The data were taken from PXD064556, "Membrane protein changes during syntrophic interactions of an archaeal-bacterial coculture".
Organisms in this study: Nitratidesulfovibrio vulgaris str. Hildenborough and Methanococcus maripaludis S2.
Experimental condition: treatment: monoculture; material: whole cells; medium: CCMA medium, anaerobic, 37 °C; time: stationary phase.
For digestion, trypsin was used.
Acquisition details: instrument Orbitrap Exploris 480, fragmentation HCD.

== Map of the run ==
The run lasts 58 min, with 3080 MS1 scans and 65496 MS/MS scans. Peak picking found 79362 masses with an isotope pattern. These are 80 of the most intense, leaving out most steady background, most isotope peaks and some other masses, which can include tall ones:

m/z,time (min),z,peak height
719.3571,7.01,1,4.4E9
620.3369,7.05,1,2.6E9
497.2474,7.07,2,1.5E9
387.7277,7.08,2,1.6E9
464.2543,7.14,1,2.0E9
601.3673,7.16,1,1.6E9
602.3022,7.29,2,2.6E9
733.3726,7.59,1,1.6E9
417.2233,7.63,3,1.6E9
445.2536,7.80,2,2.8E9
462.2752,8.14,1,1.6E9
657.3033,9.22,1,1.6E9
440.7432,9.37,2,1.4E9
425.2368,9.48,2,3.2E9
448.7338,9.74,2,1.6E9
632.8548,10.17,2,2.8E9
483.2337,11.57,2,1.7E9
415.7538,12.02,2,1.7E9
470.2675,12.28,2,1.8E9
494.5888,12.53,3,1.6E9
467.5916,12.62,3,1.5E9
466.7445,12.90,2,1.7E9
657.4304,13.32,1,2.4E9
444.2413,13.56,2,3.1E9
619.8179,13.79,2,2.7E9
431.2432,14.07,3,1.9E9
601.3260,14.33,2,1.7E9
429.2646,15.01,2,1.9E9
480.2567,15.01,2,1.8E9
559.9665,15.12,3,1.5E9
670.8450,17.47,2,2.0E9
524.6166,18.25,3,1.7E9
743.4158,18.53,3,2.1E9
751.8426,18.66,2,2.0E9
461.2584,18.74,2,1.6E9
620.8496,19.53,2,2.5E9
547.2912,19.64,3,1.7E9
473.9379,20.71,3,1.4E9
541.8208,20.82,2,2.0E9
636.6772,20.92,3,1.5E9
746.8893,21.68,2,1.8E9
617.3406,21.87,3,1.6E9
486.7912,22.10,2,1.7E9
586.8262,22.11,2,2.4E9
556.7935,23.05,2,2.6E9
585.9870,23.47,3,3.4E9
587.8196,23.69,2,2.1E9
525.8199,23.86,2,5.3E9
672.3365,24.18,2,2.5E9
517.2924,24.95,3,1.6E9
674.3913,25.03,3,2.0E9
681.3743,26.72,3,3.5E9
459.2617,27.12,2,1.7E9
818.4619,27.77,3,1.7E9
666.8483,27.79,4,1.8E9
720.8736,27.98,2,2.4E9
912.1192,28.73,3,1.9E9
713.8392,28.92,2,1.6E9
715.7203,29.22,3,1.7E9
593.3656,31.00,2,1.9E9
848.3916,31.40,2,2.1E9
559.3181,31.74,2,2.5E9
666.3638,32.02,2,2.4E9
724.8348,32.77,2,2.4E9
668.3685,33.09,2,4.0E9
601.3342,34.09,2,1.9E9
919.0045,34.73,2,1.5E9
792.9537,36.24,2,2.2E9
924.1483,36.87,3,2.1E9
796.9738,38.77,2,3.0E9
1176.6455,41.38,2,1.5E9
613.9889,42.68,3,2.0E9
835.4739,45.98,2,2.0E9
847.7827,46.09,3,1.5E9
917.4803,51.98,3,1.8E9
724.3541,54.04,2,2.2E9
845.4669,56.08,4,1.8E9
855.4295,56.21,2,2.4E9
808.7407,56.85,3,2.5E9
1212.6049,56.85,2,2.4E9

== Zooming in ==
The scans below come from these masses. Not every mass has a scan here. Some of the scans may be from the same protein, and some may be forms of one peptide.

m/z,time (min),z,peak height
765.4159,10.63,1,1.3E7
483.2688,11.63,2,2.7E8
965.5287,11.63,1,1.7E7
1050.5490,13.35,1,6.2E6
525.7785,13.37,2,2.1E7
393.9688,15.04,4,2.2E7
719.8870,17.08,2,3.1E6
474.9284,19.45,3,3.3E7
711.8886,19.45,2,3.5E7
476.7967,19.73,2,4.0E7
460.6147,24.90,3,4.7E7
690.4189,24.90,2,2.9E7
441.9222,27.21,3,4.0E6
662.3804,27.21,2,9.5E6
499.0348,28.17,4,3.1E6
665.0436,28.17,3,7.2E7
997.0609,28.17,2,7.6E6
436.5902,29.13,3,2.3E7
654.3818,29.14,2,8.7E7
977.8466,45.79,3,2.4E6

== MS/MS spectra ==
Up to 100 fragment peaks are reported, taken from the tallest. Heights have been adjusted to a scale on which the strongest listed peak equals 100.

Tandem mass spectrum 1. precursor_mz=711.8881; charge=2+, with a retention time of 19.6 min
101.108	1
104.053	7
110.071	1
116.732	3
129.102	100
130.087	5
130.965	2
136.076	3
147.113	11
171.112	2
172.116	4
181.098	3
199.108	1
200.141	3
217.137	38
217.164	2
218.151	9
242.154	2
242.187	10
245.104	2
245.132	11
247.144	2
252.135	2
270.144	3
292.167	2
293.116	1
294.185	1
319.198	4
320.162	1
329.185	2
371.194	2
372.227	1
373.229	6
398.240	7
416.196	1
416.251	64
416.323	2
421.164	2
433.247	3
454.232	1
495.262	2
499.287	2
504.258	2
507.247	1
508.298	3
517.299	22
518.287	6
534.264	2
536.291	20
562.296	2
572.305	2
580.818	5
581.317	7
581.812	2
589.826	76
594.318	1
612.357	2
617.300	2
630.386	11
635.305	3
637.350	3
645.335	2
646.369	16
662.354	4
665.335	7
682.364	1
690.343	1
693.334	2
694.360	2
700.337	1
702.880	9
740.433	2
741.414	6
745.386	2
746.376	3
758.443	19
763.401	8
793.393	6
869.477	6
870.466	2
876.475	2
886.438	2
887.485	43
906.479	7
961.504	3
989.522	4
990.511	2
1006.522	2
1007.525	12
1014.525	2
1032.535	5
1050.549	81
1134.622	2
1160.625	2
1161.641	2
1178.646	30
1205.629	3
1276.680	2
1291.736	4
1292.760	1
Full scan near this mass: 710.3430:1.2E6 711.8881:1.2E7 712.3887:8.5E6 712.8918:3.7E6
Annotation: {"K immonium": 101.108, "M immonium": 104.053, "y1-H2O": 129.102, "y1-NH3": 130.087, "Y immonium": 136.076, "y1": 147.113, "int. TP-CO": 171.112, "int. TP-H2O": 181.098, "int. TP": 199.108, "y2-H2O": 200.141, "a2": 217.137, "y2": 218.151, "int. LK": 242.187, "b2": 245.132, "int. PTA-H2O": 252.135, "int. PTA": 270.144, "int. KY": 292.167, "int. YE": 293.116, "y3": 319.198, "int. EQL": 371.194, "b3": 373.229, "y4-H2O": 398.240, "y4": 416.251, "b8-H2O++": 495.262, "y5-H2O": 499.287, "a4": 508.298, "y5": 517.299, "b4": 536.291, "y10-H2O++": 580.818, "y10-NH3++": 581.317, "y10++": 589.826, "b10-H2O++": 594.318, "y6": 630.386, "y11++": 646.369, "b5": 665.335, "precursor-H2O++": 702.880, "y7-H2O": 740.433, "y7-NH3": 741.414, "y7": 758.443, "b6": 793.393, "y8-H2O": 869.477, "y8-NH3": 870.466, "y8": 887.485, "b7": 906.479, "b8-H2O": 989.522, "b8": 1007.525, "y9-H2O": 1032.535, "y9": 1050.549, "y10-H2O": 1160.625, "y10": 1178.646, "b10": 1205.629, "y11": 1291.736}
Candidates, best first:
- MLKYEQLTPTAK (confidence 0.99)
Source protein: Conserved hypothetical archaeal protein (MMP0091, Q6M127)

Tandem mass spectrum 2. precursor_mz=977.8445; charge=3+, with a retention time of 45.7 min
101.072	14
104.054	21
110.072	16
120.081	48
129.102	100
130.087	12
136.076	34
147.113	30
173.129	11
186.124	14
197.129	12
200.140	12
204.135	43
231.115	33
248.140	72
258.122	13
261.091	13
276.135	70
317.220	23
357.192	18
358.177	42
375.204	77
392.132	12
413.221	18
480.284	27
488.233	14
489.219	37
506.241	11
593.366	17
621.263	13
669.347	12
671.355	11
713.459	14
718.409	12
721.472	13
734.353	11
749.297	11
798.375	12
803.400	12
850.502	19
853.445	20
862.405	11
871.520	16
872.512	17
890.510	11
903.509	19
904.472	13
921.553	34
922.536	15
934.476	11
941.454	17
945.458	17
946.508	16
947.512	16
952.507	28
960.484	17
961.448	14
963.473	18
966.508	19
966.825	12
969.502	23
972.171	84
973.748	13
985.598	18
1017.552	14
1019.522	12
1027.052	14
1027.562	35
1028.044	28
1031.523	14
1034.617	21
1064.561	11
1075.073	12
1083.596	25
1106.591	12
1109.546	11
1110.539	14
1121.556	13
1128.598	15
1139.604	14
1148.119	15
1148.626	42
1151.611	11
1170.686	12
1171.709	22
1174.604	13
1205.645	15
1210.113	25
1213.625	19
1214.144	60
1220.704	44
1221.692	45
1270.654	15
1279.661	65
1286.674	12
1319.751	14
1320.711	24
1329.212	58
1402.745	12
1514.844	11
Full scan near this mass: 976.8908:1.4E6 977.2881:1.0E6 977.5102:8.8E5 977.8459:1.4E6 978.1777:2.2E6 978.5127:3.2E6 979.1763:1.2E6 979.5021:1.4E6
Annotation: {"a1": 101.072, "M immonium": 104.054, "F immonium": 120.081, "y1-H2O": 129.102, "y1-NH3": 130.087, "Y immonium": 136.076, "y1": 147.113, "y2-H2O": 186.124, "y2": 204.135, "int. VM": 231.115, "a2": 248.140, "b2-H2O": 258.122, "int. ME": 261.091, "b2": 276.135, "y3": 317.220, "b3-H2O": 357.192, "b3-NH3": 358.177, "b3": 375.204, "int. MME": 392.132, "y4": 480.284, "b4-H2O": 488.233, "b4-NH3": 489.219, "b4": 506.241, "y5": 593.366, "y6": 721.472, "b6-NH3": 749.297, "b13-NH3++": 798.375, "y7": 850.502, "y8": 921.553, "precursor-NH3+++": 972.171, "y18++": 1027.052, "y18++ M+1": 1027.562, "y9": 1034.617, "y19-NH3++": 1075.073, "y19++": 1083.596, "y20-NH3++": 1139.604, "y20++": 1148.119, "y21++": 1213.625, "y11": 1220.704, "y22-NH3++": 1270.654, "y12": 1319.751}
Candidates, best first:
- QFVMMELTFKDNQVADLAEKLYIGK (confidence 0.99)
Source protein: Conserved hypothetical archaeal protein (MMP0091, Q6M127)

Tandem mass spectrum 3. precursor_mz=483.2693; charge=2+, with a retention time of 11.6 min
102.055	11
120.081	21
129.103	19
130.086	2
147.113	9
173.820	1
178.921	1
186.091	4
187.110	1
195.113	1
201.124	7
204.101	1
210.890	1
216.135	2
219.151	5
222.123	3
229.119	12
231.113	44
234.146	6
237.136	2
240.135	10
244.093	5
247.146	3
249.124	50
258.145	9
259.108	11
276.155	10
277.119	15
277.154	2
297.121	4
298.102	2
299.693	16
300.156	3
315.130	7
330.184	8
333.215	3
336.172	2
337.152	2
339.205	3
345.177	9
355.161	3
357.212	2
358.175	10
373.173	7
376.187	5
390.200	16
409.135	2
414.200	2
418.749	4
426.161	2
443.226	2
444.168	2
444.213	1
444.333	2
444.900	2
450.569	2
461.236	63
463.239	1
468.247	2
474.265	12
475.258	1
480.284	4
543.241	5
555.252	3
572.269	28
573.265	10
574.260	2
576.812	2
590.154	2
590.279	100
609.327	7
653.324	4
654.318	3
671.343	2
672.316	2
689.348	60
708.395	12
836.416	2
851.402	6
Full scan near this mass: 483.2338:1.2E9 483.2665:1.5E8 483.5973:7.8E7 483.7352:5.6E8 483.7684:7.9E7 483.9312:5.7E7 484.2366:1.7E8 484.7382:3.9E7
Annotation: {"a1": 102.055, "F immonium": 120.081, "y1-H2O": 129.103, "y1-NH3": 130.086, "y1": 147.113, "y2-H2O": 216.135, "y2": 234.146, "b2-H2O": 240.135, "b2": 258.145, "y3": 333.215, "b3-H2O": 339.205, "b3": 357.212, "y7++": 418.749, "b4-H2O": 468.247, "precursor-H2O++": 474.265, "y4": 480.284, "y5": 609.327, "y6": 708.395}
Candidates, best first:
- EKVEFVSK (confidence 0.99)
Source protein: Conserved hypothetical archaeal protein (MMP0091, Q6M127)
Probably mixed in: EFVEANEK [z=2] - y2 276.155, b2 277.119, b3 376.187, y3 390.200, y4 461.236, y5 590.279, y6 689.348, y7 836.416

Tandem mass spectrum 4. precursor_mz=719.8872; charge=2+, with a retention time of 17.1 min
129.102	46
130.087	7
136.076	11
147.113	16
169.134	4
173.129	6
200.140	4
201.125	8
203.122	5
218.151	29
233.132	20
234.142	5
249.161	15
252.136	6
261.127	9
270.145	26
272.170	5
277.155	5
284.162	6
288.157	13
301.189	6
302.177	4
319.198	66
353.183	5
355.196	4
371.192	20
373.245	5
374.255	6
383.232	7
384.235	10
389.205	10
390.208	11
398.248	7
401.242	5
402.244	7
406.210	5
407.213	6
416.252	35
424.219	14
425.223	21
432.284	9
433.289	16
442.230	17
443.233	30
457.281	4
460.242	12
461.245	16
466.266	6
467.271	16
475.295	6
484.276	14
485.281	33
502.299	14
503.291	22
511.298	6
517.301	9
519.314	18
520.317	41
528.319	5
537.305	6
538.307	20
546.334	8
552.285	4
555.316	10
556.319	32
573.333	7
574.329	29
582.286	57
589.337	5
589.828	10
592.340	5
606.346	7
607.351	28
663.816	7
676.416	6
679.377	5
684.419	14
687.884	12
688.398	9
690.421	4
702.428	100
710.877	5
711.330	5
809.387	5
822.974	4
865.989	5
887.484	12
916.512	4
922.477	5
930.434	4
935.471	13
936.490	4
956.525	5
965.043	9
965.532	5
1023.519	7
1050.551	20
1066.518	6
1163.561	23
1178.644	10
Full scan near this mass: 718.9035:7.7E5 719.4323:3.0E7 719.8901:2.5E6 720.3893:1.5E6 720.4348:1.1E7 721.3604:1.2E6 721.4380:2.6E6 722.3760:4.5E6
Against scan 1, this peptide measures about 16.00 Da heavier. Shared peaks include scan 1's y2, y3, y4, y5, y8, y9, y10 and y10++. Moved by the same mass: scan 1's b2 to 261.127, b4 to 552.285, b6 to 809.387, b7 to 922.477, b8 to 1023.519.
Annotation: {"y1-H2O": 129.102, "y1-NH3": 130.087, "Y immonium": 136.076, "y1": 147.113, "y2-H2O": 200.140, "y2-NH3": 201.125, "y2": 218.151, "a2": 233.132, "int. PTA-H2O": 252.136, "b2": 261.127, "int. PTA": 270.145, "y3-H2O": 301.189, "y3": 319.198, "int. EQL-H2O": 353.183, "int. EQL": 371.192, "y4": 416.252, "y5": 517.301, "b4": 552.285, "y10++": 589.828, "precursor-CH4SO++": 687.884, "precursor-H2O++": 710.877, "b6": 809.387, "y8": 887.484, "b7": 922.477, "b8": 1023.519, "y9": 1050.551, "y10": 1178.644}
Candidates, best first:
- M[Oxidation]LKYEQLTPTAK (confidence 0.99)
Source protein: Conserved hypothetical archaeal protein (MMP0091, Q6M127)

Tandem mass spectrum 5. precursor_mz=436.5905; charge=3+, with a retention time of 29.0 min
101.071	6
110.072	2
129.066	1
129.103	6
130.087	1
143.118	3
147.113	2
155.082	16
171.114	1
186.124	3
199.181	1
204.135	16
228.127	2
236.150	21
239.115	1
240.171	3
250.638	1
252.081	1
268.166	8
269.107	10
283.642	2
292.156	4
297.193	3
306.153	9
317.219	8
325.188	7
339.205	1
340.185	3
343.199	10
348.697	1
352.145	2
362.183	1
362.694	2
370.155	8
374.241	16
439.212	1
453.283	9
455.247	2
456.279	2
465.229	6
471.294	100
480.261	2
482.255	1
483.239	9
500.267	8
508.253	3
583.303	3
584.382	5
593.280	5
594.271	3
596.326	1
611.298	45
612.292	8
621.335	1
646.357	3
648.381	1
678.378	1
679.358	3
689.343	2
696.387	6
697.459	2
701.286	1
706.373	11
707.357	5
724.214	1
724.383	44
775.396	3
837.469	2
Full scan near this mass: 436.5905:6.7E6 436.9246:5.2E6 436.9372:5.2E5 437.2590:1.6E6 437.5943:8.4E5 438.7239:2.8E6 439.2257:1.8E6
Annotation: {"Q immonium": 101.071, "H immonium": 110.072, "y1-H2O": 129.103, "y1-NH3": 130.087, "int. GI-CO": 143.118, "y1": 147.113, "int. PG": 155.082, "int. GI": 171.114, "y2-H2O": 186.124, "y2": 204.135, "y5++": 236.150, "int. HT": 239.115, "int. LPG": 268.166, "b2": 269.107, "b5++": 306.153, "y3": 317.219, "int. PGIG": 325.188, "int. TLQ": 343.199, "b3-H2O": 352.145, "b6++": 362.694, "b3": 370.155, "y4": 374.241, "a4": 455.247, "int. TLQL": 456.279, "b4-H2O": 465.229, "y5": 471.294, "int. HTLQ": 480.261, "b4": 483.239, "a5": 583.303, "y6": 584.382, "b5-NH3": 594.271, "b5": 611.298, "a6": 696.387, "y7": 697.459, "b6-H2O": 706.373, "b6-NH3": 707.357, "b6": 724.383, "b7": 837.469}
Candidates, best first:
- MHTLQLLPGIGK (confidence 0.99)
Source protein: Conserved hypothetical archaeal protein (MMP0091, Q6M127)

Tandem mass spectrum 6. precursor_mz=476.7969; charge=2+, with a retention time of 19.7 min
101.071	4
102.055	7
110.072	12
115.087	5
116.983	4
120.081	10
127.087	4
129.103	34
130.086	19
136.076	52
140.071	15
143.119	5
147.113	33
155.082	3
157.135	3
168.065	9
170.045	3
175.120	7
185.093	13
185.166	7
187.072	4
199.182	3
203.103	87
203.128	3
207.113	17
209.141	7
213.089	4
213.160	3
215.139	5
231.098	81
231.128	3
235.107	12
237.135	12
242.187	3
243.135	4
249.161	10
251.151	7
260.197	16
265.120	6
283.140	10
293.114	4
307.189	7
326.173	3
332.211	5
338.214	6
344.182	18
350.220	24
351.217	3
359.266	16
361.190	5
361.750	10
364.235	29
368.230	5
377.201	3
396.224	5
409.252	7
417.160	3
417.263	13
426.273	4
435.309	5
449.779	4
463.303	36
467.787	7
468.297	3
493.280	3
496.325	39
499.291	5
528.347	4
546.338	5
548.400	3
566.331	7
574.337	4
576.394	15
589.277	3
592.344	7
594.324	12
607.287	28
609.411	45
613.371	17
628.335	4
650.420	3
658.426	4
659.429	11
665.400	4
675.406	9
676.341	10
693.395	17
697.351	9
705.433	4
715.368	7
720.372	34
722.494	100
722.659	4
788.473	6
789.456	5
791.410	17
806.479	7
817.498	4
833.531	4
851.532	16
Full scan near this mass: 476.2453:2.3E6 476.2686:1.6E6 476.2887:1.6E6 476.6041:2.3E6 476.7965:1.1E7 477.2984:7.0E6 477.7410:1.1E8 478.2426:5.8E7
Annotation: {"E immonium": 102.055, "H immonium": 110.072, "y1-H2O": 129.103, "y1-NH3": 130.086, "y1": 147.113, "int. VI-CO": 185.166, "a2": 203.103, "int. HV-CO": 209.141, "b2-H2O": 213.089, "int. VI": 213.160, "int. EL-CO": 215.139, "b2": 231.098, "int. HV": 237.135, "y2-H2O": 242.187, "int. EL": 243.135, "int. LH": 251.151, "y2": 260.197, "b3-H2O": 326.173, "b3": 344.182, "int. LHV": 350.220, "y3": 359.266, "y6++": 361.750, "int. LLH": 364.235, "y7-H2O++": 417.263, "y7++": 426.273, "int. LLHV": 463.303, "precursor-H2O++": 467.787, "int. ELLH": 493.280, "y4": 496.325, "a5": 566.331, "b5": 594.324, "y5": 609.411, "a6": 665.400, "b6": 693.395, "y6": 722.494, "b7-H2O": 788.473, "b7": 806.479, "y7-H2O": 833.531, "y7": 851.532}
Candidates, best first:
- TELLHVIK (confidence 0.90)
- TEILHVIK (confidence 0.05)
Source protein: Conserved hypothetical archaeal protein (MMP0091, Q6M127)

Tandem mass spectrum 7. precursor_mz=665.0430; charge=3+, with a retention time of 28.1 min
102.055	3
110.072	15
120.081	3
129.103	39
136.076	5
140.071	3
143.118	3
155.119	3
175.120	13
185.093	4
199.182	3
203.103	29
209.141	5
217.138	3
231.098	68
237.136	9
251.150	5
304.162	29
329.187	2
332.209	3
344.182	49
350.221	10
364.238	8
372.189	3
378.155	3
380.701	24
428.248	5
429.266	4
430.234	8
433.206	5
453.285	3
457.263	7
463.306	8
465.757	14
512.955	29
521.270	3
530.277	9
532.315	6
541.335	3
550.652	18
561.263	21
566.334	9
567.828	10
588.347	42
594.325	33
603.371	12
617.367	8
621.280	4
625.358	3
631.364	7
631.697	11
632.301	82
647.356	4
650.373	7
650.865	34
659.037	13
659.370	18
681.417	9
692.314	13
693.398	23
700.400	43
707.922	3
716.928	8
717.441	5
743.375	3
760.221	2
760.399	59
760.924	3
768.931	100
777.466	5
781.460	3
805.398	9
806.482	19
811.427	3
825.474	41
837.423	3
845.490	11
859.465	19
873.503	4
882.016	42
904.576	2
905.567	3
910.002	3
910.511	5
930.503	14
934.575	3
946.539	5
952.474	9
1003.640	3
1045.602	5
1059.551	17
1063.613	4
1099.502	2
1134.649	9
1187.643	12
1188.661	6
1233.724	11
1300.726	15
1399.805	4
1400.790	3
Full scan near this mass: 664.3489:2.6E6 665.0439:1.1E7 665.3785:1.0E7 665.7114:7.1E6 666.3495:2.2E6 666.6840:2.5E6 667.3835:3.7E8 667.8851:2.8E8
Relative to scan 6, the neutral mass is about 1040.53 Da heavier. Recurring here: that scan's b2, b3, b5, b6 and b7. Moved by the same mass, divided by the ion's charge: that scan's y1 to 1187.643 (y10 here), y2 to 1300.726 (y11 here), y3 to 1399.805 (y12 here), y6++ to 882.016 (y15++ here), y7++ to 946.539 (y16++ here).
Annotation: {"E immonium": 102.055, "H immonium": 110.072, "y1": 175.120, "a2": 203.103, "int. HV-CO": 209.141, "b2": 231.098, "int. HV": 237.136, "int. LH": 251.150, "y2": 304.162, "b3": 344.182, "int. LHV": 350.221, "int. LLH": 364.238, "y6-NH3++": 372.189, "y6++": 380.701, "y7++": 430.234, "y3": 433.206, "b4": 457.263, "int. LLHV": 463.306, "y8++": 465.757, "y9-H2O++": 521.270, "y9++": 530.277, "b9++": 532.315, "y14+++": 550.652, "y4": 561.263, "a5": 566.334, "b10++": 567.828, "y15+++": 588.347, "b5": 594.325, "b11++": 617.367, "y16+++": 631.364, "y16+++ M+1": 631.697, "y5": 632.301, "y11++": 650.865, "precursor-H2O+++": 659.037, "precursor-NH3+++": 659.370, "b12++": 681.417, "b6": 693.398, "y12++": 700.400, "b13-H2O++": 707.922, "b13++": 716.928, "y6-NH3": 743.375, "y6": 760.399, "y13++": 768.931, "b7": 806.482, "y14++": 825.474, "b15++": 845.490, "y7": 859.465, "y15-NH3++": 873.503, "y15++": 882.016, "b16++": 910.002, "b16++ M+1": 910.511, "y8": 930.503, "b8": 934.575, "y16++": 946.539, "b9-H2O": 1045.602, "y9": 1059.551, "b9": 1063.613, "b10": 1134.649, "y10": 1187.643, "b11": 1233.724, "y11": 1300.726, "y12": 1399.805}
Candidates, best first:
- TELLHVIKEAVKAQEER (confidence 0.99)
Source protein: Conserved hypothetical archaeal protein (MMP0091, Q6M127)

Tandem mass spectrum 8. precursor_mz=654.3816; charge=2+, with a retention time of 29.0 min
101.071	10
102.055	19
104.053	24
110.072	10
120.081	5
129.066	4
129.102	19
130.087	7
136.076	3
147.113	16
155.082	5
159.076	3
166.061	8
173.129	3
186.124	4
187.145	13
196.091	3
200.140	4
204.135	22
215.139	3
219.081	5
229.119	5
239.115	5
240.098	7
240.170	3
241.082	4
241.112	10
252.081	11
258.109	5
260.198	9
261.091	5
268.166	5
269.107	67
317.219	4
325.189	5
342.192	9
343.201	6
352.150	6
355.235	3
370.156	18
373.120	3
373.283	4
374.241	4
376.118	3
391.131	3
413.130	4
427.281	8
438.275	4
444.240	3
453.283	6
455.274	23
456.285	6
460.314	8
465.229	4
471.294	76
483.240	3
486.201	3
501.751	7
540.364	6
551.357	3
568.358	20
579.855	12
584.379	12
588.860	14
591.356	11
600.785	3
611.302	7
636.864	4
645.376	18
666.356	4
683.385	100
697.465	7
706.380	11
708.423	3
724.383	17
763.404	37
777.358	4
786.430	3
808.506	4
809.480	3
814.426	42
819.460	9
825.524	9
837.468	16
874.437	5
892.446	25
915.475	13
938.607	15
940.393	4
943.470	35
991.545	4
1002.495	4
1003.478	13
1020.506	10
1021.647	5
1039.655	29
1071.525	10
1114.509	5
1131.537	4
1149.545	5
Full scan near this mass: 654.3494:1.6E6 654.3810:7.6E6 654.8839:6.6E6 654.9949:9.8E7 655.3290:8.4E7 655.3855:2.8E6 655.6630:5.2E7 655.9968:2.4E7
Same neutral mass as scan 5, in a different charge state and at about the same time. The peaks in common include scan 5's b7, y1, y2, y3, y4, y5, y6 and y7.
Annotation: {"Q immonium": 101.071, "M immonium": 104.053, "H immonium": 110.072, "y1-H2O": 129.102, "y1-NH3": 130.087, "y1": 147.113, "int. PG": 155.082, "y2-H2O": 186.124, "int. TL-CO": 187.145, "y2": 204.135, "int. TL": 215.139, "int. HT": 239.115, "a2": 241.112, "int. LPG": 268.166, "b2": 269.107, "y3": 317.219, "int. PGIG": 325.189, "int. TLQ": 343.201, "int. LQL": 355.235, "b3": 370.156, "y4": 374.241, "int. TLQL": 456.285, "b4-H2O": 465.229, "y5": 471.294, "b4": 483.240, "y11-H2O++": 579.855, "y6": 584.379, "y11++": 588.860, "b5": 611.302, "precursor-H2O++": 645.376, "y7": 697.465, "b6": 724.383, "b7-H2O": 819.460, "y8": 825.524, "b7": 837.468, "y9": 938.607, "b9": 991.545, "y10-H2O": 1021.647, "y10": 1039.655}
Candidates, best first:
- MHTLQLLPGIGK (confidence 0.99)
Source protein: Conserved hypothetical archaeal protein (MMP0091, Q6M127)
Probably mixed in: RGQILDMEQEGDMSIIK [z=3] - y2 260.198, b3 342.192, y3 373.283, b4 455.274, y4 460.314, b5 568.358, y5 591.356, b6 683.385, y6 706.380, y7 763.404, b7 814.426, y8 892.446, b8 943.470, y9 1020.506, b9 1071.525, y10 1149.545

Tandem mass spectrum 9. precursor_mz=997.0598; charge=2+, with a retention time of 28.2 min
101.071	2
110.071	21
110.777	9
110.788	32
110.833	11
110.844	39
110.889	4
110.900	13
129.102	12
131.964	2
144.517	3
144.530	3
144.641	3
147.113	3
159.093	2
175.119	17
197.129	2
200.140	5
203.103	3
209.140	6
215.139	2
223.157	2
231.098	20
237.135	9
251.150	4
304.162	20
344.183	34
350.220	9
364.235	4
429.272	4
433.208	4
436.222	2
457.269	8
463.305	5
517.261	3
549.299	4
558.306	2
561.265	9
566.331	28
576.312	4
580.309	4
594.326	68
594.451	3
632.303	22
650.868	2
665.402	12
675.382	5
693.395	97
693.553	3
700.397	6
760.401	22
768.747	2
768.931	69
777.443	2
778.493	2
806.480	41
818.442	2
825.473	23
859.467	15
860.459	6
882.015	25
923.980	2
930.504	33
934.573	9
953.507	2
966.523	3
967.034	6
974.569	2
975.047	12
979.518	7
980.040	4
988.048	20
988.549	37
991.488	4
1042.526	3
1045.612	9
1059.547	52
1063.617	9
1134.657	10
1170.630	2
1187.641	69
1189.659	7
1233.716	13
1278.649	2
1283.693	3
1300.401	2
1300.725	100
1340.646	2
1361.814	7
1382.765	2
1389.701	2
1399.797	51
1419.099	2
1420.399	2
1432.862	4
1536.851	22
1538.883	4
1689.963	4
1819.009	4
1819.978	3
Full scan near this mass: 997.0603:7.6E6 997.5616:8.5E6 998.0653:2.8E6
The same neutral mass as scan 7, at another charge and at about the same time. The peaks in common include that scan's y10, y11, y11++, y12, y12++, y13++, y14++ and y15++.
Annotation: {"Q immonium": 101.071, "H immonium": 110.071, "y1": 175.119, "int. KA": 200.140, "a2": 203.103, "int. HV-CO": 209.140, "int. LH-CO": 223.157, "b2": 231.098, "int. HV": 237.135, "int. LH": 251.150, "y2": 304.162, "b3": 344.183, "int. LHV": 350.220, "int. LLH": 364.235, "a4": 429.272, "y3": 433.208, "b4": 457.269, "int. LLHV": 463.305, "y4": 561.265, "a5": 566.331, "b5-H2O": 576.312, "b5": 594.326, "y5": 632.303, "y11++": 650.868, "a6": 665.402, "b6-H2O": 675.382, "b6": 693.395, "y12++": 700.397, "y6": 760.401, "y13++": 768.931, "b7": 806.480, "y14++": 825.473, "y7": 859.467, "y15++": 882.015, "y8": 930.504, "b8": 934.573, "precursor-H2O++": 988.048, "precursor-NH3++": 988.549, "y9-NH3": 1042.526, "b9-H2O": 1045.612, "y9": 1059.547, "b9": 1063.617, "b10": 1134.657, "y10": 1187.641, "b11": 1233.716, "y11-NH3": 1283.693, "y11": 1300.725, "b12": 1361.814, "y12-NH3": 1382.765, "y12": 1399.797, "b13": 1432.862, "y13": 1536.851, "b15": 1689.963, "b16": 1819.009}
Candidates, best first:
- TELLHVIKEAVKAQEER (confidence 0.99)
Source protein: Conserved hypothetical archaeal protein (MMP0091, Q6M127)

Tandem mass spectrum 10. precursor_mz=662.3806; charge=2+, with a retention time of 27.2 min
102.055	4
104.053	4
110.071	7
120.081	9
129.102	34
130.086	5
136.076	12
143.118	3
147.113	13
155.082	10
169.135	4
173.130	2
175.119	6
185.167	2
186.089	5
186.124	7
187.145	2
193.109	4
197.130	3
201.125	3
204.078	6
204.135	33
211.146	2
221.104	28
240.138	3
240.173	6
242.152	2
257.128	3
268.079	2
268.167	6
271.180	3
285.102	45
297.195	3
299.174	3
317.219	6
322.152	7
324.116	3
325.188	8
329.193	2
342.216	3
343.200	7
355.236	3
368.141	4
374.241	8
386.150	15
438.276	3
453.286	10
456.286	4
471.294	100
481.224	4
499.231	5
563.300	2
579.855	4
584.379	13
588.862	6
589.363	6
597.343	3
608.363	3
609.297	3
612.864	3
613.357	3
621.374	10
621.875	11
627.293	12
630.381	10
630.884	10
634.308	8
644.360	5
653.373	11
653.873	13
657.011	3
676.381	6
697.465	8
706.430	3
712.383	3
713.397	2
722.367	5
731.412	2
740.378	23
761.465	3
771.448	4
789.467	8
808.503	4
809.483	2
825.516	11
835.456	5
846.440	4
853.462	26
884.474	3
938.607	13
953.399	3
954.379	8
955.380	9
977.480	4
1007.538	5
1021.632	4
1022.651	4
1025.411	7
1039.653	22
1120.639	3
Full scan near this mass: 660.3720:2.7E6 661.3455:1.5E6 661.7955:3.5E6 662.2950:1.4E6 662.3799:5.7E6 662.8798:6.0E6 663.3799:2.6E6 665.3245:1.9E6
Compared with scan 5, the neutral mass is about 16.00 Da heavier. The peaks in common include scan 5's y1, y2, y3, y4, y5, y6 and y7. Shifted by that mass: that scan's b2 to 285.102, b3 to 386.150, b4 to 499.231, b5 to 627.293, b6 to 740.378.
Annotation: {"M immonium": 104.053, "H immonium": 110.071, "y1-H2O": 129.102, "y1-NH3": 130.086, "y1": 147.113, "int. PG": 155.082, "y2-H2O": 186.124, "y2": 204.135, "int. LP": 211.146, "b2-CH4SO": 221.104, "int. LQ": 242.152, "int. LPG": 268.167, "b2": 285.102, "y3": 317.219, "b3-CH4SO": 322.152, "int. PGIG": 325.188, "int. TLQ": 343.200, "int. LQL": 355.236, "b3-H2O": 368.141, "y4": 374.241, "b3": 386.150, "int. TLQL": 456.286, "y5": 471.294, "b4-H2O": 481.224, "b4": 499.231, "y11-H2O++": 579.855, "y6": 584.379, "y11++": 588.862, "y11++ M+1": 589.363, "b5": 627.293, "precursor-CH4SO++": 630.381, "precursor-CH4SO++ M+1": 630.884, "precursor-H2O++": 653.373, "precursor-H2O++ M+1": 653.873, "b6-CH4SO": 676.381, "y7": 697.465, "a6": 712.383, "b6-H2O": 722.367, "b6": 740.378, "b7-CH4SO": 789.467, "y8-NH3": 808.503, "y8": 825.516, "b7-H2O": 835.456, "b7": 853.462, "y9": 938.607, "b9": 1007.538, "y10": 1039.653}
Candidates, best first:
- M[Oxidation]HTLQLLPGIGK (confidence 0.99)
Source protein: Conserved hypothetical archaeal protein (MMP0091, Q6M127)

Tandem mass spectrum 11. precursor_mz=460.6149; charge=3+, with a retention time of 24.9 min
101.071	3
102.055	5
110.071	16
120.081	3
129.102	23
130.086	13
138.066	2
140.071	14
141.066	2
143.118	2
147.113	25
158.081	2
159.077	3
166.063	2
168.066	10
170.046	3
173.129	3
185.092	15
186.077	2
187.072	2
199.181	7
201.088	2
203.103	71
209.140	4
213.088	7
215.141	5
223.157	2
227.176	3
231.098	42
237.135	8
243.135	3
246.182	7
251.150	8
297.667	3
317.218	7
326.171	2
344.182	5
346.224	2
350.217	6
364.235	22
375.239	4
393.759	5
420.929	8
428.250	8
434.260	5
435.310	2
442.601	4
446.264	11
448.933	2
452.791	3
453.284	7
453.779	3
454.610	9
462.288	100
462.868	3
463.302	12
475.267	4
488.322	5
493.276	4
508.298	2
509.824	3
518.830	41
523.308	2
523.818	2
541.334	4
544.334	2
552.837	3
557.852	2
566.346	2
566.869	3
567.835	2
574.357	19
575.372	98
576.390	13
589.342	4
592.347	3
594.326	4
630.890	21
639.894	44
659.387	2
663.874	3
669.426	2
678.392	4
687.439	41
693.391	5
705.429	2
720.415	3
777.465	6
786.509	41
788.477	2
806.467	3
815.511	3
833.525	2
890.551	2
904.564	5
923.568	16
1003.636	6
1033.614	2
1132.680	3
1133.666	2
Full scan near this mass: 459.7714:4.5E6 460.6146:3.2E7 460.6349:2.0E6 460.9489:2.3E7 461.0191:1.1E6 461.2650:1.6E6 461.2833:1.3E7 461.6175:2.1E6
Relative to scan 6, this peptide measures about 427.24 Da heavier. Shared peaks include that scan's b2, b3, b5, b6 and y1. Moved by the same mass, divided by the ion's charge: scan 6's y2 to 687.439 (y6 here), y3 to 786.509 (y7 here), y4 to 923.568 (y8 here), y6++ to 575.372 (y10++ here), y7++ to 639.894 (y11++ here).
Annotation: {"E immonium": 102.055, "H immonium": 110.071, "y1-H2O": 129.102, "y1-NH3": 130.086, "y1": 147.113, "int. LL-CO": 199.181, "int. EA": 201.088, "a2": 203.103, "int. HV-CO": 209.140, "b2-H2O": 213.088, "int. EL-CO": 215.141, "int. LH-CO": 223.157, "int. LL": 227.176, "b2": 231.098, "int. HV": 237.135, "int. EL": 243.135, "y2": 246.182, "int. LH": 251.150, "b5++": 297.667, "y3": 317.218, "b3-H2O": 326.171, "b3": 344.182, "y9+++": 346.224, "int. LHV": 350.217, "int. LLH": 364.235, "y7++": 393.759, "y4-H2O": 428.250, "y4": 446.264, "y8-H2O++": 453.284, "y8-NH3++": 453.779, "precursor-H2O+++": 454.610, "y8++": 462.288, "int. LLHV": 463.302, "int. ELLH": 493.276, "y9-H2O++": 509.824, "y9++": 518.830, "b9-H2O++": 523.308, "b10++": 567.835, "y5": 574.357, "y10++": 575.372, "b5": 594.326, "y11-H2O++": 630.890, "y11++": 639.894, "y6-H2O": 669.426, "y6": 687.439, "b6": 693.391, "y7": 786.509, "y8": 923.568}
Candidates, best first:
- TELLHVIKEAVK (confidence 0.99)
Source protein: Conserved hypothetical archaeal protein (MMP0091, Q6M127)

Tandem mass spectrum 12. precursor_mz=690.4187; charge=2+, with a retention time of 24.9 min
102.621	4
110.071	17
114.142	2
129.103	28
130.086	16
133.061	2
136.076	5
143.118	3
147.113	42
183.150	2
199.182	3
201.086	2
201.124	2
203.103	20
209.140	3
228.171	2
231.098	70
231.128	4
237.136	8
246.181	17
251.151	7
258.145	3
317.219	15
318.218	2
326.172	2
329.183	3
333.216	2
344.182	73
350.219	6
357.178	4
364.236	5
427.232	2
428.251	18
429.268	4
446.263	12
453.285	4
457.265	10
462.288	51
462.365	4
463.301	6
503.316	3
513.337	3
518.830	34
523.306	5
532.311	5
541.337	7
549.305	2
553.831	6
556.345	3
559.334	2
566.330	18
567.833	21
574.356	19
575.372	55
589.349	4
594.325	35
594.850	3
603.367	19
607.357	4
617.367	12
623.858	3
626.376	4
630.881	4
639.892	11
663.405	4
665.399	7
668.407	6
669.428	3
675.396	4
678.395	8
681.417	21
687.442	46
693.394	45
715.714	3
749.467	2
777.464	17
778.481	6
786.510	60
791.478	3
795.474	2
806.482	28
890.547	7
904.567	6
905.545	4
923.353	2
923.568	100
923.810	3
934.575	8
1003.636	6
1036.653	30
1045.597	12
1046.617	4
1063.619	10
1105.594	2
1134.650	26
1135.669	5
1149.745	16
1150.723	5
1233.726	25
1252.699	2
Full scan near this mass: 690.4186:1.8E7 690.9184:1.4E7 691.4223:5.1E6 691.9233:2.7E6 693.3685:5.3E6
The same neutral mass as scan 11, at another charge and at about the same time. Shared peaks include that scan's y5, y6, y7, y8, y8++, y9++, y10++ and y11++.
Annotation: {"H immonium": 110.071, "y1-H2O": 129.103, "y1-NH3": 130.086, "y1": 147.113, "int. EA": 201.086, "a2": 203.103, "int. HV-CO": 209.140, "y2-H2O": 228.171, "b2": 231.098, "int. HV": 237.136, "y2": 246.181, "int. LH": 251.151, "int. KE": 258.145, "y3": 317.219, "b3-H2O": 326.172, "int. KEA": 329.183, "b3": 344.182, "int. LHV": 350.219, "int. LLH": 364.236, "y4-H2O": 428.251, "y4": 446.263, "y8-H2O++": 453.285, "b4": 457.265, "y8++": 462.288, "int. LLHV": 463.301, "y9++": 518.830, "b9-H2O++": 523.306, "b9++": 532.311, "y5-H2O": 556.345, "a5": 566.330, "b10++": 567.833, "y5": 574.356, "y10++": 575.372, "b5": 594.325, "b11++": 617.367, "y11-H2O++": 630.881, "y11++": 639.892, "a6": 665.399, "y6-H2O": 669.428, "precursor-H2O++": 681.417, "y6": 687.442, "b6": 693.394, "a7": 778.481, "y7": 786.510, "b7": 806.482, "y8": 923.568, "b8": 934.575, "y9": 1036.653, "b9-H2O": 1045.597, "b9": 1063.619, "b10": 1134.650, "y10": 1149.745, "b11": 1233.726}
Candidates, best first:
- TELLHVIKEAVK (confidence 0.99)
Source protein: Conserved hypothetical archaeal protein (MMP0091, Q6M127)

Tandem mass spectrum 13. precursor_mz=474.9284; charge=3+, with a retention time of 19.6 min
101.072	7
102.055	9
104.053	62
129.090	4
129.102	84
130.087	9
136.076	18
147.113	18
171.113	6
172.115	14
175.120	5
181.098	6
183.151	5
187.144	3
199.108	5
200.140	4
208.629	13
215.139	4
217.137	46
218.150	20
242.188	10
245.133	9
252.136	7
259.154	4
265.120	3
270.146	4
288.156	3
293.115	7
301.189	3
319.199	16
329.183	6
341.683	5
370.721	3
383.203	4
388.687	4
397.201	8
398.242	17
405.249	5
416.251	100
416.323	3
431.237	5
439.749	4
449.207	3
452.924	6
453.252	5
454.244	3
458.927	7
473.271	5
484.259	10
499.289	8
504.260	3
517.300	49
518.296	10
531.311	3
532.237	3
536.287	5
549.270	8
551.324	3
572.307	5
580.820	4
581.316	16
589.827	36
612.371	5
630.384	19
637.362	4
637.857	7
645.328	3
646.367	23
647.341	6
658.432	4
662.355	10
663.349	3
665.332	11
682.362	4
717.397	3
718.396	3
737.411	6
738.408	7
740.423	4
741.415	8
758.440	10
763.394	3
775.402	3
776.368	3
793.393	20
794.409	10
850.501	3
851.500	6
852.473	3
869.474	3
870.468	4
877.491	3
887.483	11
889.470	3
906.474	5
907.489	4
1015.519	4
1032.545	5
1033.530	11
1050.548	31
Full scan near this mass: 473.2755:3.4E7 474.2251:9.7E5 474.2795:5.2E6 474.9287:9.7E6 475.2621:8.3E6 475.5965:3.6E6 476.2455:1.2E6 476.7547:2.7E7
The same neutral mass as scan 1, at another charge and at about the same time. Shared peaks include scan 1's y4, y5, y6, y7, y8, y9, y10++ and y11++.
Annotation: {"Q immonium": 101.072, "E immonium": 102.055, "M immonium": 104.053, "y1-H2O": 129.102, "y1-NH3": 130.087, "Y immonium": 136.076, "y1": 147.113, "int. TP-CO": 171.113, "int. TP-H2O": 181.098, "int. LT-CO": 187.144, "int. TP": 199.108, "y2-H2O": 200.140, "y4++": 208.629, "int. LT": 215.139, "a2": 217.137, "y2": 218.150, "int. LK": 242.188, "b2": 245.133, "int. PTA-H2O": 252.136, "y5++": 259.154, "int. YE-CO": 265.120, "int. PTA": 270.146, "int. YE": 293.115, "y3-H2O": 301.189, "y3": 319.199, "y7-H2O++": 370.721, "b6-NH3++": 388.687, "b6++": 397.201, "y4-H2O": 398.242, "int. LKY": 405.249, "y4": 416.251, "y5-H2O": 499.289, "b8++": 504.260, "y5": 517.300, "b4": 536.287, "int. KYEQ": 549.270, "y10-H2O++": 580.820, "y10-NH3++": 581.316, "y10++": 589.827, "y6-H2O": 612.371, "y6": 630.384, "y11-H2O++": 637.362, "y11-NH3++": 637.857, "y11++": 646.367, "b5": 665.332, "y7-H2O": 740.423, "y7-NH3": 741.415, "y7": 758.440, "b6-NH3": 776.368, "b6": 793.393, "y8-H2O": 869.474, "y8-NH3": 870.468, "y8": 887.483, "b7": 906.474, "y9-H2O": 1032.545, "y9-NH3": 1033.530, "y9": 1050.548}
Candidates, best first:
- MLKYEQLTPTAK (confidence 0.99)
Source protein: Conserved hypothetical archaeal protein (MMP0091, Q6M127)

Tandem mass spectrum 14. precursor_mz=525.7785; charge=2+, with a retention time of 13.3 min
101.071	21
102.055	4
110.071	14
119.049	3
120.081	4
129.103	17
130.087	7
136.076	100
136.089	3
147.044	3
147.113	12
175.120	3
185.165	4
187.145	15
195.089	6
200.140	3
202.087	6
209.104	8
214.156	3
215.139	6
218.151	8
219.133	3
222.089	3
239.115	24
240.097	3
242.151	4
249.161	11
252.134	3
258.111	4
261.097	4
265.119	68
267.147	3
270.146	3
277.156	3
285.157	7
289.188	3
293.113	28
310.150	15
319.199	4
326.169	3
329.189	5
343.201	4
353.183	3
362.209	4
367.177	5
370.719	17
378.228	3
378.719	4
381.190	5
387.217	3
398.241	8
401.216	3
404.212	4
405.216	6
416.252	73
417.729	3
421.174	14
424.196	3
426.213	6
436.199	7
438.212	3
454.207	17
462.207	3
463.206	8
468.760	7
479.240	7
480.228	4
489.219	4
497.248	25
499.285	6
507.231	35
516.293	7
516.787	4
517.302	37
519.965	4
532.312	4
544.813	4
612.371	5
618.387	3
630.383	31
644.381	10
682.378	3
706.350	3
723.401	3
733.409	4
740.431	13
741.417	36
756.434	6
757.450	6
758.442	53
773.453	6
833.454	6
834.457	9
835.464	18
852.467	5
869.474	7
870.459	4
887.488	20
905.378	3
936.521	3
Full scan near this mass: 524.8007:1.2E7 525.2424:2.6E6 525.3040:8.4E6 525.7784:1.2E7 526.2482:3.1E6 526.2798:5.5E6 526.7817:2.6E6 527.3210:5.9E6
Compared with scan 1, this peptide measures about 372.22 Da lighter. Shared peaks include that scan's y1, y2, y3, y4, y5, y6, y7 and y8. Shifted by that mass: scan 1's b5 to 293.113 (b2 here), b6 to 421.174 (b3 here).
Annotation: {"Q immonium": 101.071, "E immonium": 102.055, "y1-H2O": 129.103, "y1-NH3": 130.087, "Y immonium": 136.076, "y1": 147.113, "int. LT-CO": 187.145, "y2-H2O": 200.140, "int. QL-CO": 214.156, "int. LT": 215.139, "y2": 218.151, "int. EQ-H2O": 240.097, "int. QL": 242.151, "int. PTA-H2O": 252.134, "int. EQ": 258.111, "a2": 265.119, "int. PTA": 270.146, "b2": 293.113, "y3": 319.199, "int. QLT": 343.201, "y7-H2O++": 370.719, "y4-H2O": 398.241, "y4": 416.252, "b3": 421.174, "y5-H2O": 499.285, "y5": 517.302, "y6-H2O": 612.371, "y6": 630.383, "y7-H2O": 740.431, "y7-NH3": 741.417, "y7": 758.442, "y8-H2O": 869.474, "y8-NH3": 870.459, "y8": 887.488}
Candidates, best first:
- YEQLTPTAK (confidence 0.99)
Source protein: Conserved hypothetical archaeal protein (MMP0091, Q6M127)

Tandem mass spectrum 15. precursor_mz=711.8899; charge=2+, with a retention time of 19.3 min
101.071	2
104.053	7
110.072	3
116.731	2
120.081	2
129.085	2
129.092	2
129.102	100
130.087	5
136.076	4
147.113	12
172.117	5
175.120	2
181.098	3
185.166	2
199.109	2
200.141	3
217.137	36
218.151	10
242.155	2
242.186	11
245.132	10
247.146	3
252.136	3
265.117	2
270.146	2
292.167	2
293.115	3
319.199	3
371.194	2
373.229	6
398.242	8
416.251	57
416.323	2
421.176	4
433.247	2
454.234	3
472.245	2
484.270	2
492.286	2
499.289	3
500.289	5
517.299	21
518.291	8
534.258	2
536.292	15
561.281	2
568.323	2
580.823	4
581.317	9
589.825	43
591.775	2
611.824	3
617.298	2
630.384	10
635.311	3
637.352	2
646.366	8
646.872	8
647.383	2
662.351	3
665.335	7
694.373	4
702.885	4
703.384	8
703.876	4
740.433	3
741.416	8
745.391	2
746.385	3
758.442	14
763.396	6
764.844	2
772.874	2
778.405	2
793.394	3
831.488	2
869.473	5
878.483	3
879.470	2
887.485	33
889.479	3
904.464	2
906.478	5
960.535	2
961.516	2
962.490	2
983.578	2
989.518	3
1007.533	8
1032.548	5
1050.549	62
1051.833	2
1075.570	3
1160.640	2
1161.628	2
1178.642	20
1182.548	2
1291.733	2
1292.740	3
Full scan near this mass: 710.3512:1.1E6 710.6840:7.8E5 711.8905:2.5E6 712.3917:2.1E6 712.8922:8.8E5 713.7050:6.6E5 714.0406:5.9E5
Same neutral mass as scan 13, in a different charge state and at about the same time. Recurring here: that scan's y4, y5, y6, y7, y8, y9, y10++ and y11++.
Annotation: {"Q immonium": 101.071, "M immonium": 104.053, "y1-H2O": 129.102, "y1-NH3": 130.087, "Y immonium": 136.076, "y1": 147.113, "int. TP-H2O": 181.098, "int. TP": 199.109, "y2-H2O": 200.141, "a2": 217.137, "y2": 218.151, "int. LK": 242.186, "b2": 245.132, "int. PTA-H2O": 252.136, "int. YE-CO": 265.117, "int. PTA": 270.146, "int. KY": 292.167, "int. YE": 293.115, "y3": 319.199, "int. EQL": 371.194, "b3": 373.229, "y4-H2O": 398.242, "y4": 416.251, "int. YEQ": 421.176, "int. EQLT": 472.245, "y5-H2O": 499.289, "y5": 517.299, "int. YEQL": 534.258, "b4": 536.292, "y10-H2O++": 580.823, "y10-NH3++": 581.317, "y10++": 589.825, "y6": 630.384, "y11++": 646.366, "y11++ M+1": 646.872, "b5": 665.335, "precursor-H2O++": 702.885, "y7-H2O": 740.433, "y7-NH3": 741.416, "y7": 758.442, "b6": 793.394, "y8-H2O": 869.473, "a7": 878.483, "y8": 887.485, "b7": 906.478, "b8-H2O": 989.518, "b8": 1007.533, "y9-H2O": 1032.548, "y9": 1050.549, "y10-H2O": 1160.640, "y10-NH3": 1161.628, "y10": 1178.642, "y11": 1291.733, "y11 M+1": 1292.740}
Candidates, best first:
- MLKYEQLTPTAK (confidence 0.99)
Source protein: Conserved hypothetical archaeal protein (MMP0091, Q6M127)

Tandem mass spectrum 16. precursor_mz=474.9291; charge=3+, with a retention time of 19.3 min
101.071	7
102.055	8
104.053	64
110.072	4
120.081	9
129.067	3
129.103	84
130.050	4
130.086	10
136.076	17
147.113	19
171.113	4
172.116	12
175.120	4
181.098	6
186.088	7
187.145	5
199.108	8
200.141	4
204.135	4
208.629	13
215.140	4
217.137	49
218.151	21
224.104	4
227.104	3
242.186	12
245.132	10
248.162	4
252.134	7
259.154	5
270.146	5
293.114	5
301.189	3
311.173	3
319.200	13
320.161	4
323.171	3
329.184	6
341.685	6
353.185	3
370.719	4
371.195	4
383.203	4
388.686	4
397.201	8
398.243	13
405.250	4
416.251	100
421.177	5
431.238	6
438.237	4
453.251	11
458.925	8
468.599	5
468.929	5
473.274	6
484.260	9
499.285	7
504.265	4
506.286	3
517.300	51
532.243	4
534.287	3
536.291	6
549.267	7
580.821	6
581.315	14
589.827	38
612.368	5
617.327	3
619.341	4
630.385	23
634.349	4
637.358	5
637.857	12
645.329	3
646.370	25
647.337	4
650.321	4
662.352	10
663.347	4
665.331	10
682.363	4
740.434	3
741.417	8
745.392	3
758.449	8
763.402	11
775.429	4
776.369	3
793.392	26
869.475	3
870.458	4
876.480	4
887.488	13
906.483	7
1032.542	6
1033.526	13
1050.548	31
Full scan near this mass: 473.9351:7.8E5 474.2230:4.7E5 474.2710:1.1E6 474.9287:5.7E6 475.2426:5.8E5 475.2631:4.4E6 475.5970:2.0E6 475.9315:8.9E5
Same neutral mass as scan 15, at another charge and at about the same time. Shared peaks include that scan's y4, y5, y6, y7, y8, y9, y10++ and y11++.
Annotation: {"Q immonium": 101.071, "E immonium": 102.055, "M immonium": 104.053, "y1-H2O": 129.103, "y1-NH3": 130.086, "Y immonium": 136.076, "y1": 147.113, "int. TP-CO": 171.113, "int. TP-H2O": 181.098, "int. LT-CO": 187.145, "int. TP": 199.108, "y2-H2O": 200.141, "y4++": 208.629, "int. LT": 215.140, "a2": 217.137, "y2": 218.151, "int. LK": 242.186, "b2": 245.132, "int. PTA-H2O": 252.134, "y5++": 259.154, "int. PTA": 270.146, "int. YE": 293.114, "y3-H2O": 301.189, "y3": 319.200, "int. EQL-H2O": 353.185, "y7-H2O++": 370.719, "int. EQL": 371.195, "b6-NH3++": 388.686, "b6++": 397.201, "y4-H2O": 398.243, "int. LKY": 405.250, "y4": 416.251, "precursor-H2O+++": 468.929, "y5-H2O": 499.285, "b8++": 504.265, "y5": 517.300, "b4": 536.291, "int. KYEQ": 549.267, "y10-H2O++": 580.821, "y10-NH3++": 581.315, "y10++": 589.827, "y6-H2O": 612.368, "y6": 630.385, "y11-H2O++": 637.358, "y11-NH3++": 637.857, "y11++": 646.370, "b5": 665.331, "y7-H2O": 740.434, "y7-NH3": 741.417, "y7": 758.449, "b6-NH3": 776.369, "b6": 793.392, "y8-H2O": 869.475, "y8-NH3": 870.458, "y8": 887.488, "b7": 906.483, "y9-H2O": 1032.542, "y9-NH3": 1033.526, "y9": 1050.548}
Candidates, best first:
- MLKYEQLTPTAK (confidence 0.99)
Source protein: Conserved hypothetical archaeal protein (MMP0091, Q6M127)

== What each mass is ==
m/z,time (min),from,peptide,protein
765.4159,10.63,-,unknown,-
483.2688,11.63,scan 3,EKVEFVSK,Conserved hypothetical archaeal protein (Q6M127)
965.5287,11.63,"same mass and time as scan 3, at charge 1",EKVEFVSK,Conserved hypothetical archaeal protein (Q6M127)
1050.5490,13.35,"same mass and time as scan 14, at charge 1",YEQLTPTAK,Conserved hypothetical archaeal protein (Q6M127)
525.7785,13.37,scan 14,YEQLTPTAK,Conserved hypothetical archaeal protein (Q6M127)
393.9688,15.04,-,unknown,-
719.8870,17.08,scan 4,M[Oxidation]LKYEQLTPTAK,Conserved hypothetical archaeal protein (Q6M127)
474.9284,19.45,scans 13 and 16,MLKYEQLTPTAK,Conserved hypothetical archaeal protein (Q6M127)
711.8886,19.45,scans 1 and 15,MLKYEQLTPTAK,Conserved hypothetical archaeal protein (Q6M127)
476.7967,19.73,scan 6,TELLHVIK,Conserved hypothetical archaeal protein (Q6M127)
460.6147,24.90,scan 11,TELLHVIKEAVK,Conserved hypothetical archaeal protein (Q6M127)
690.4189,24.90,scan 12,TELLHVIKEAVK,Conserved hypothetical archaeal protein (Q6M127)
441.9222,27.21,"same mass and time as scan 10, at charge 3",M[Oxidation]HTLQLLPGIGK,Conserved hypothetical archaeal protein (Q6M127)
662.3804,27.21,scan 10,M[Oxidation]HTLQLLPGIGK,Conserved hypothetical archaeal protein (Q6M127)
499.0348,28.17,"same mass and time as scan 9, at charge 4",TELLHVIKEAVKAQEER,Conserved hypothetical archaeal protein (Q6M127)
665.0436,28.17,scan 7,TELLHVIKEAVKAQEER,Conserved hypothetical archaeal protein (Q6M127)
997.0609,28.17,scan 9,TELLHVIKEAVKAQEER,Conserved hypothetical archaeal protein (Q6M127)
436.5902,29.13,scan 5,MHTLQLLPGIGK,Conserved hypothetical archaeal protein (Q6M127)
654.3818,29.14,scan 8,MHTLQLLPGIGK,Conserved hypothetical archaeal protein (Q6M127)
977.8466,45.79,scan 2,QFVMMELTFKDNQVADLAEKLYIGK,Conserved hypothetical archaeal protein (Q6M127)

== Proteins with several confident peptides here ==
- Scans 1, 2, 3, 4, 5, 6, 7, 8, 9, 10, 11, 12, 13, 14, 15 and 16: 8 peptides of Conserved hypothetical archaeal protein (MMP0091, Q6M127). These scans cover residues 47-71, 75-111 and 126-137 of its 194 residues.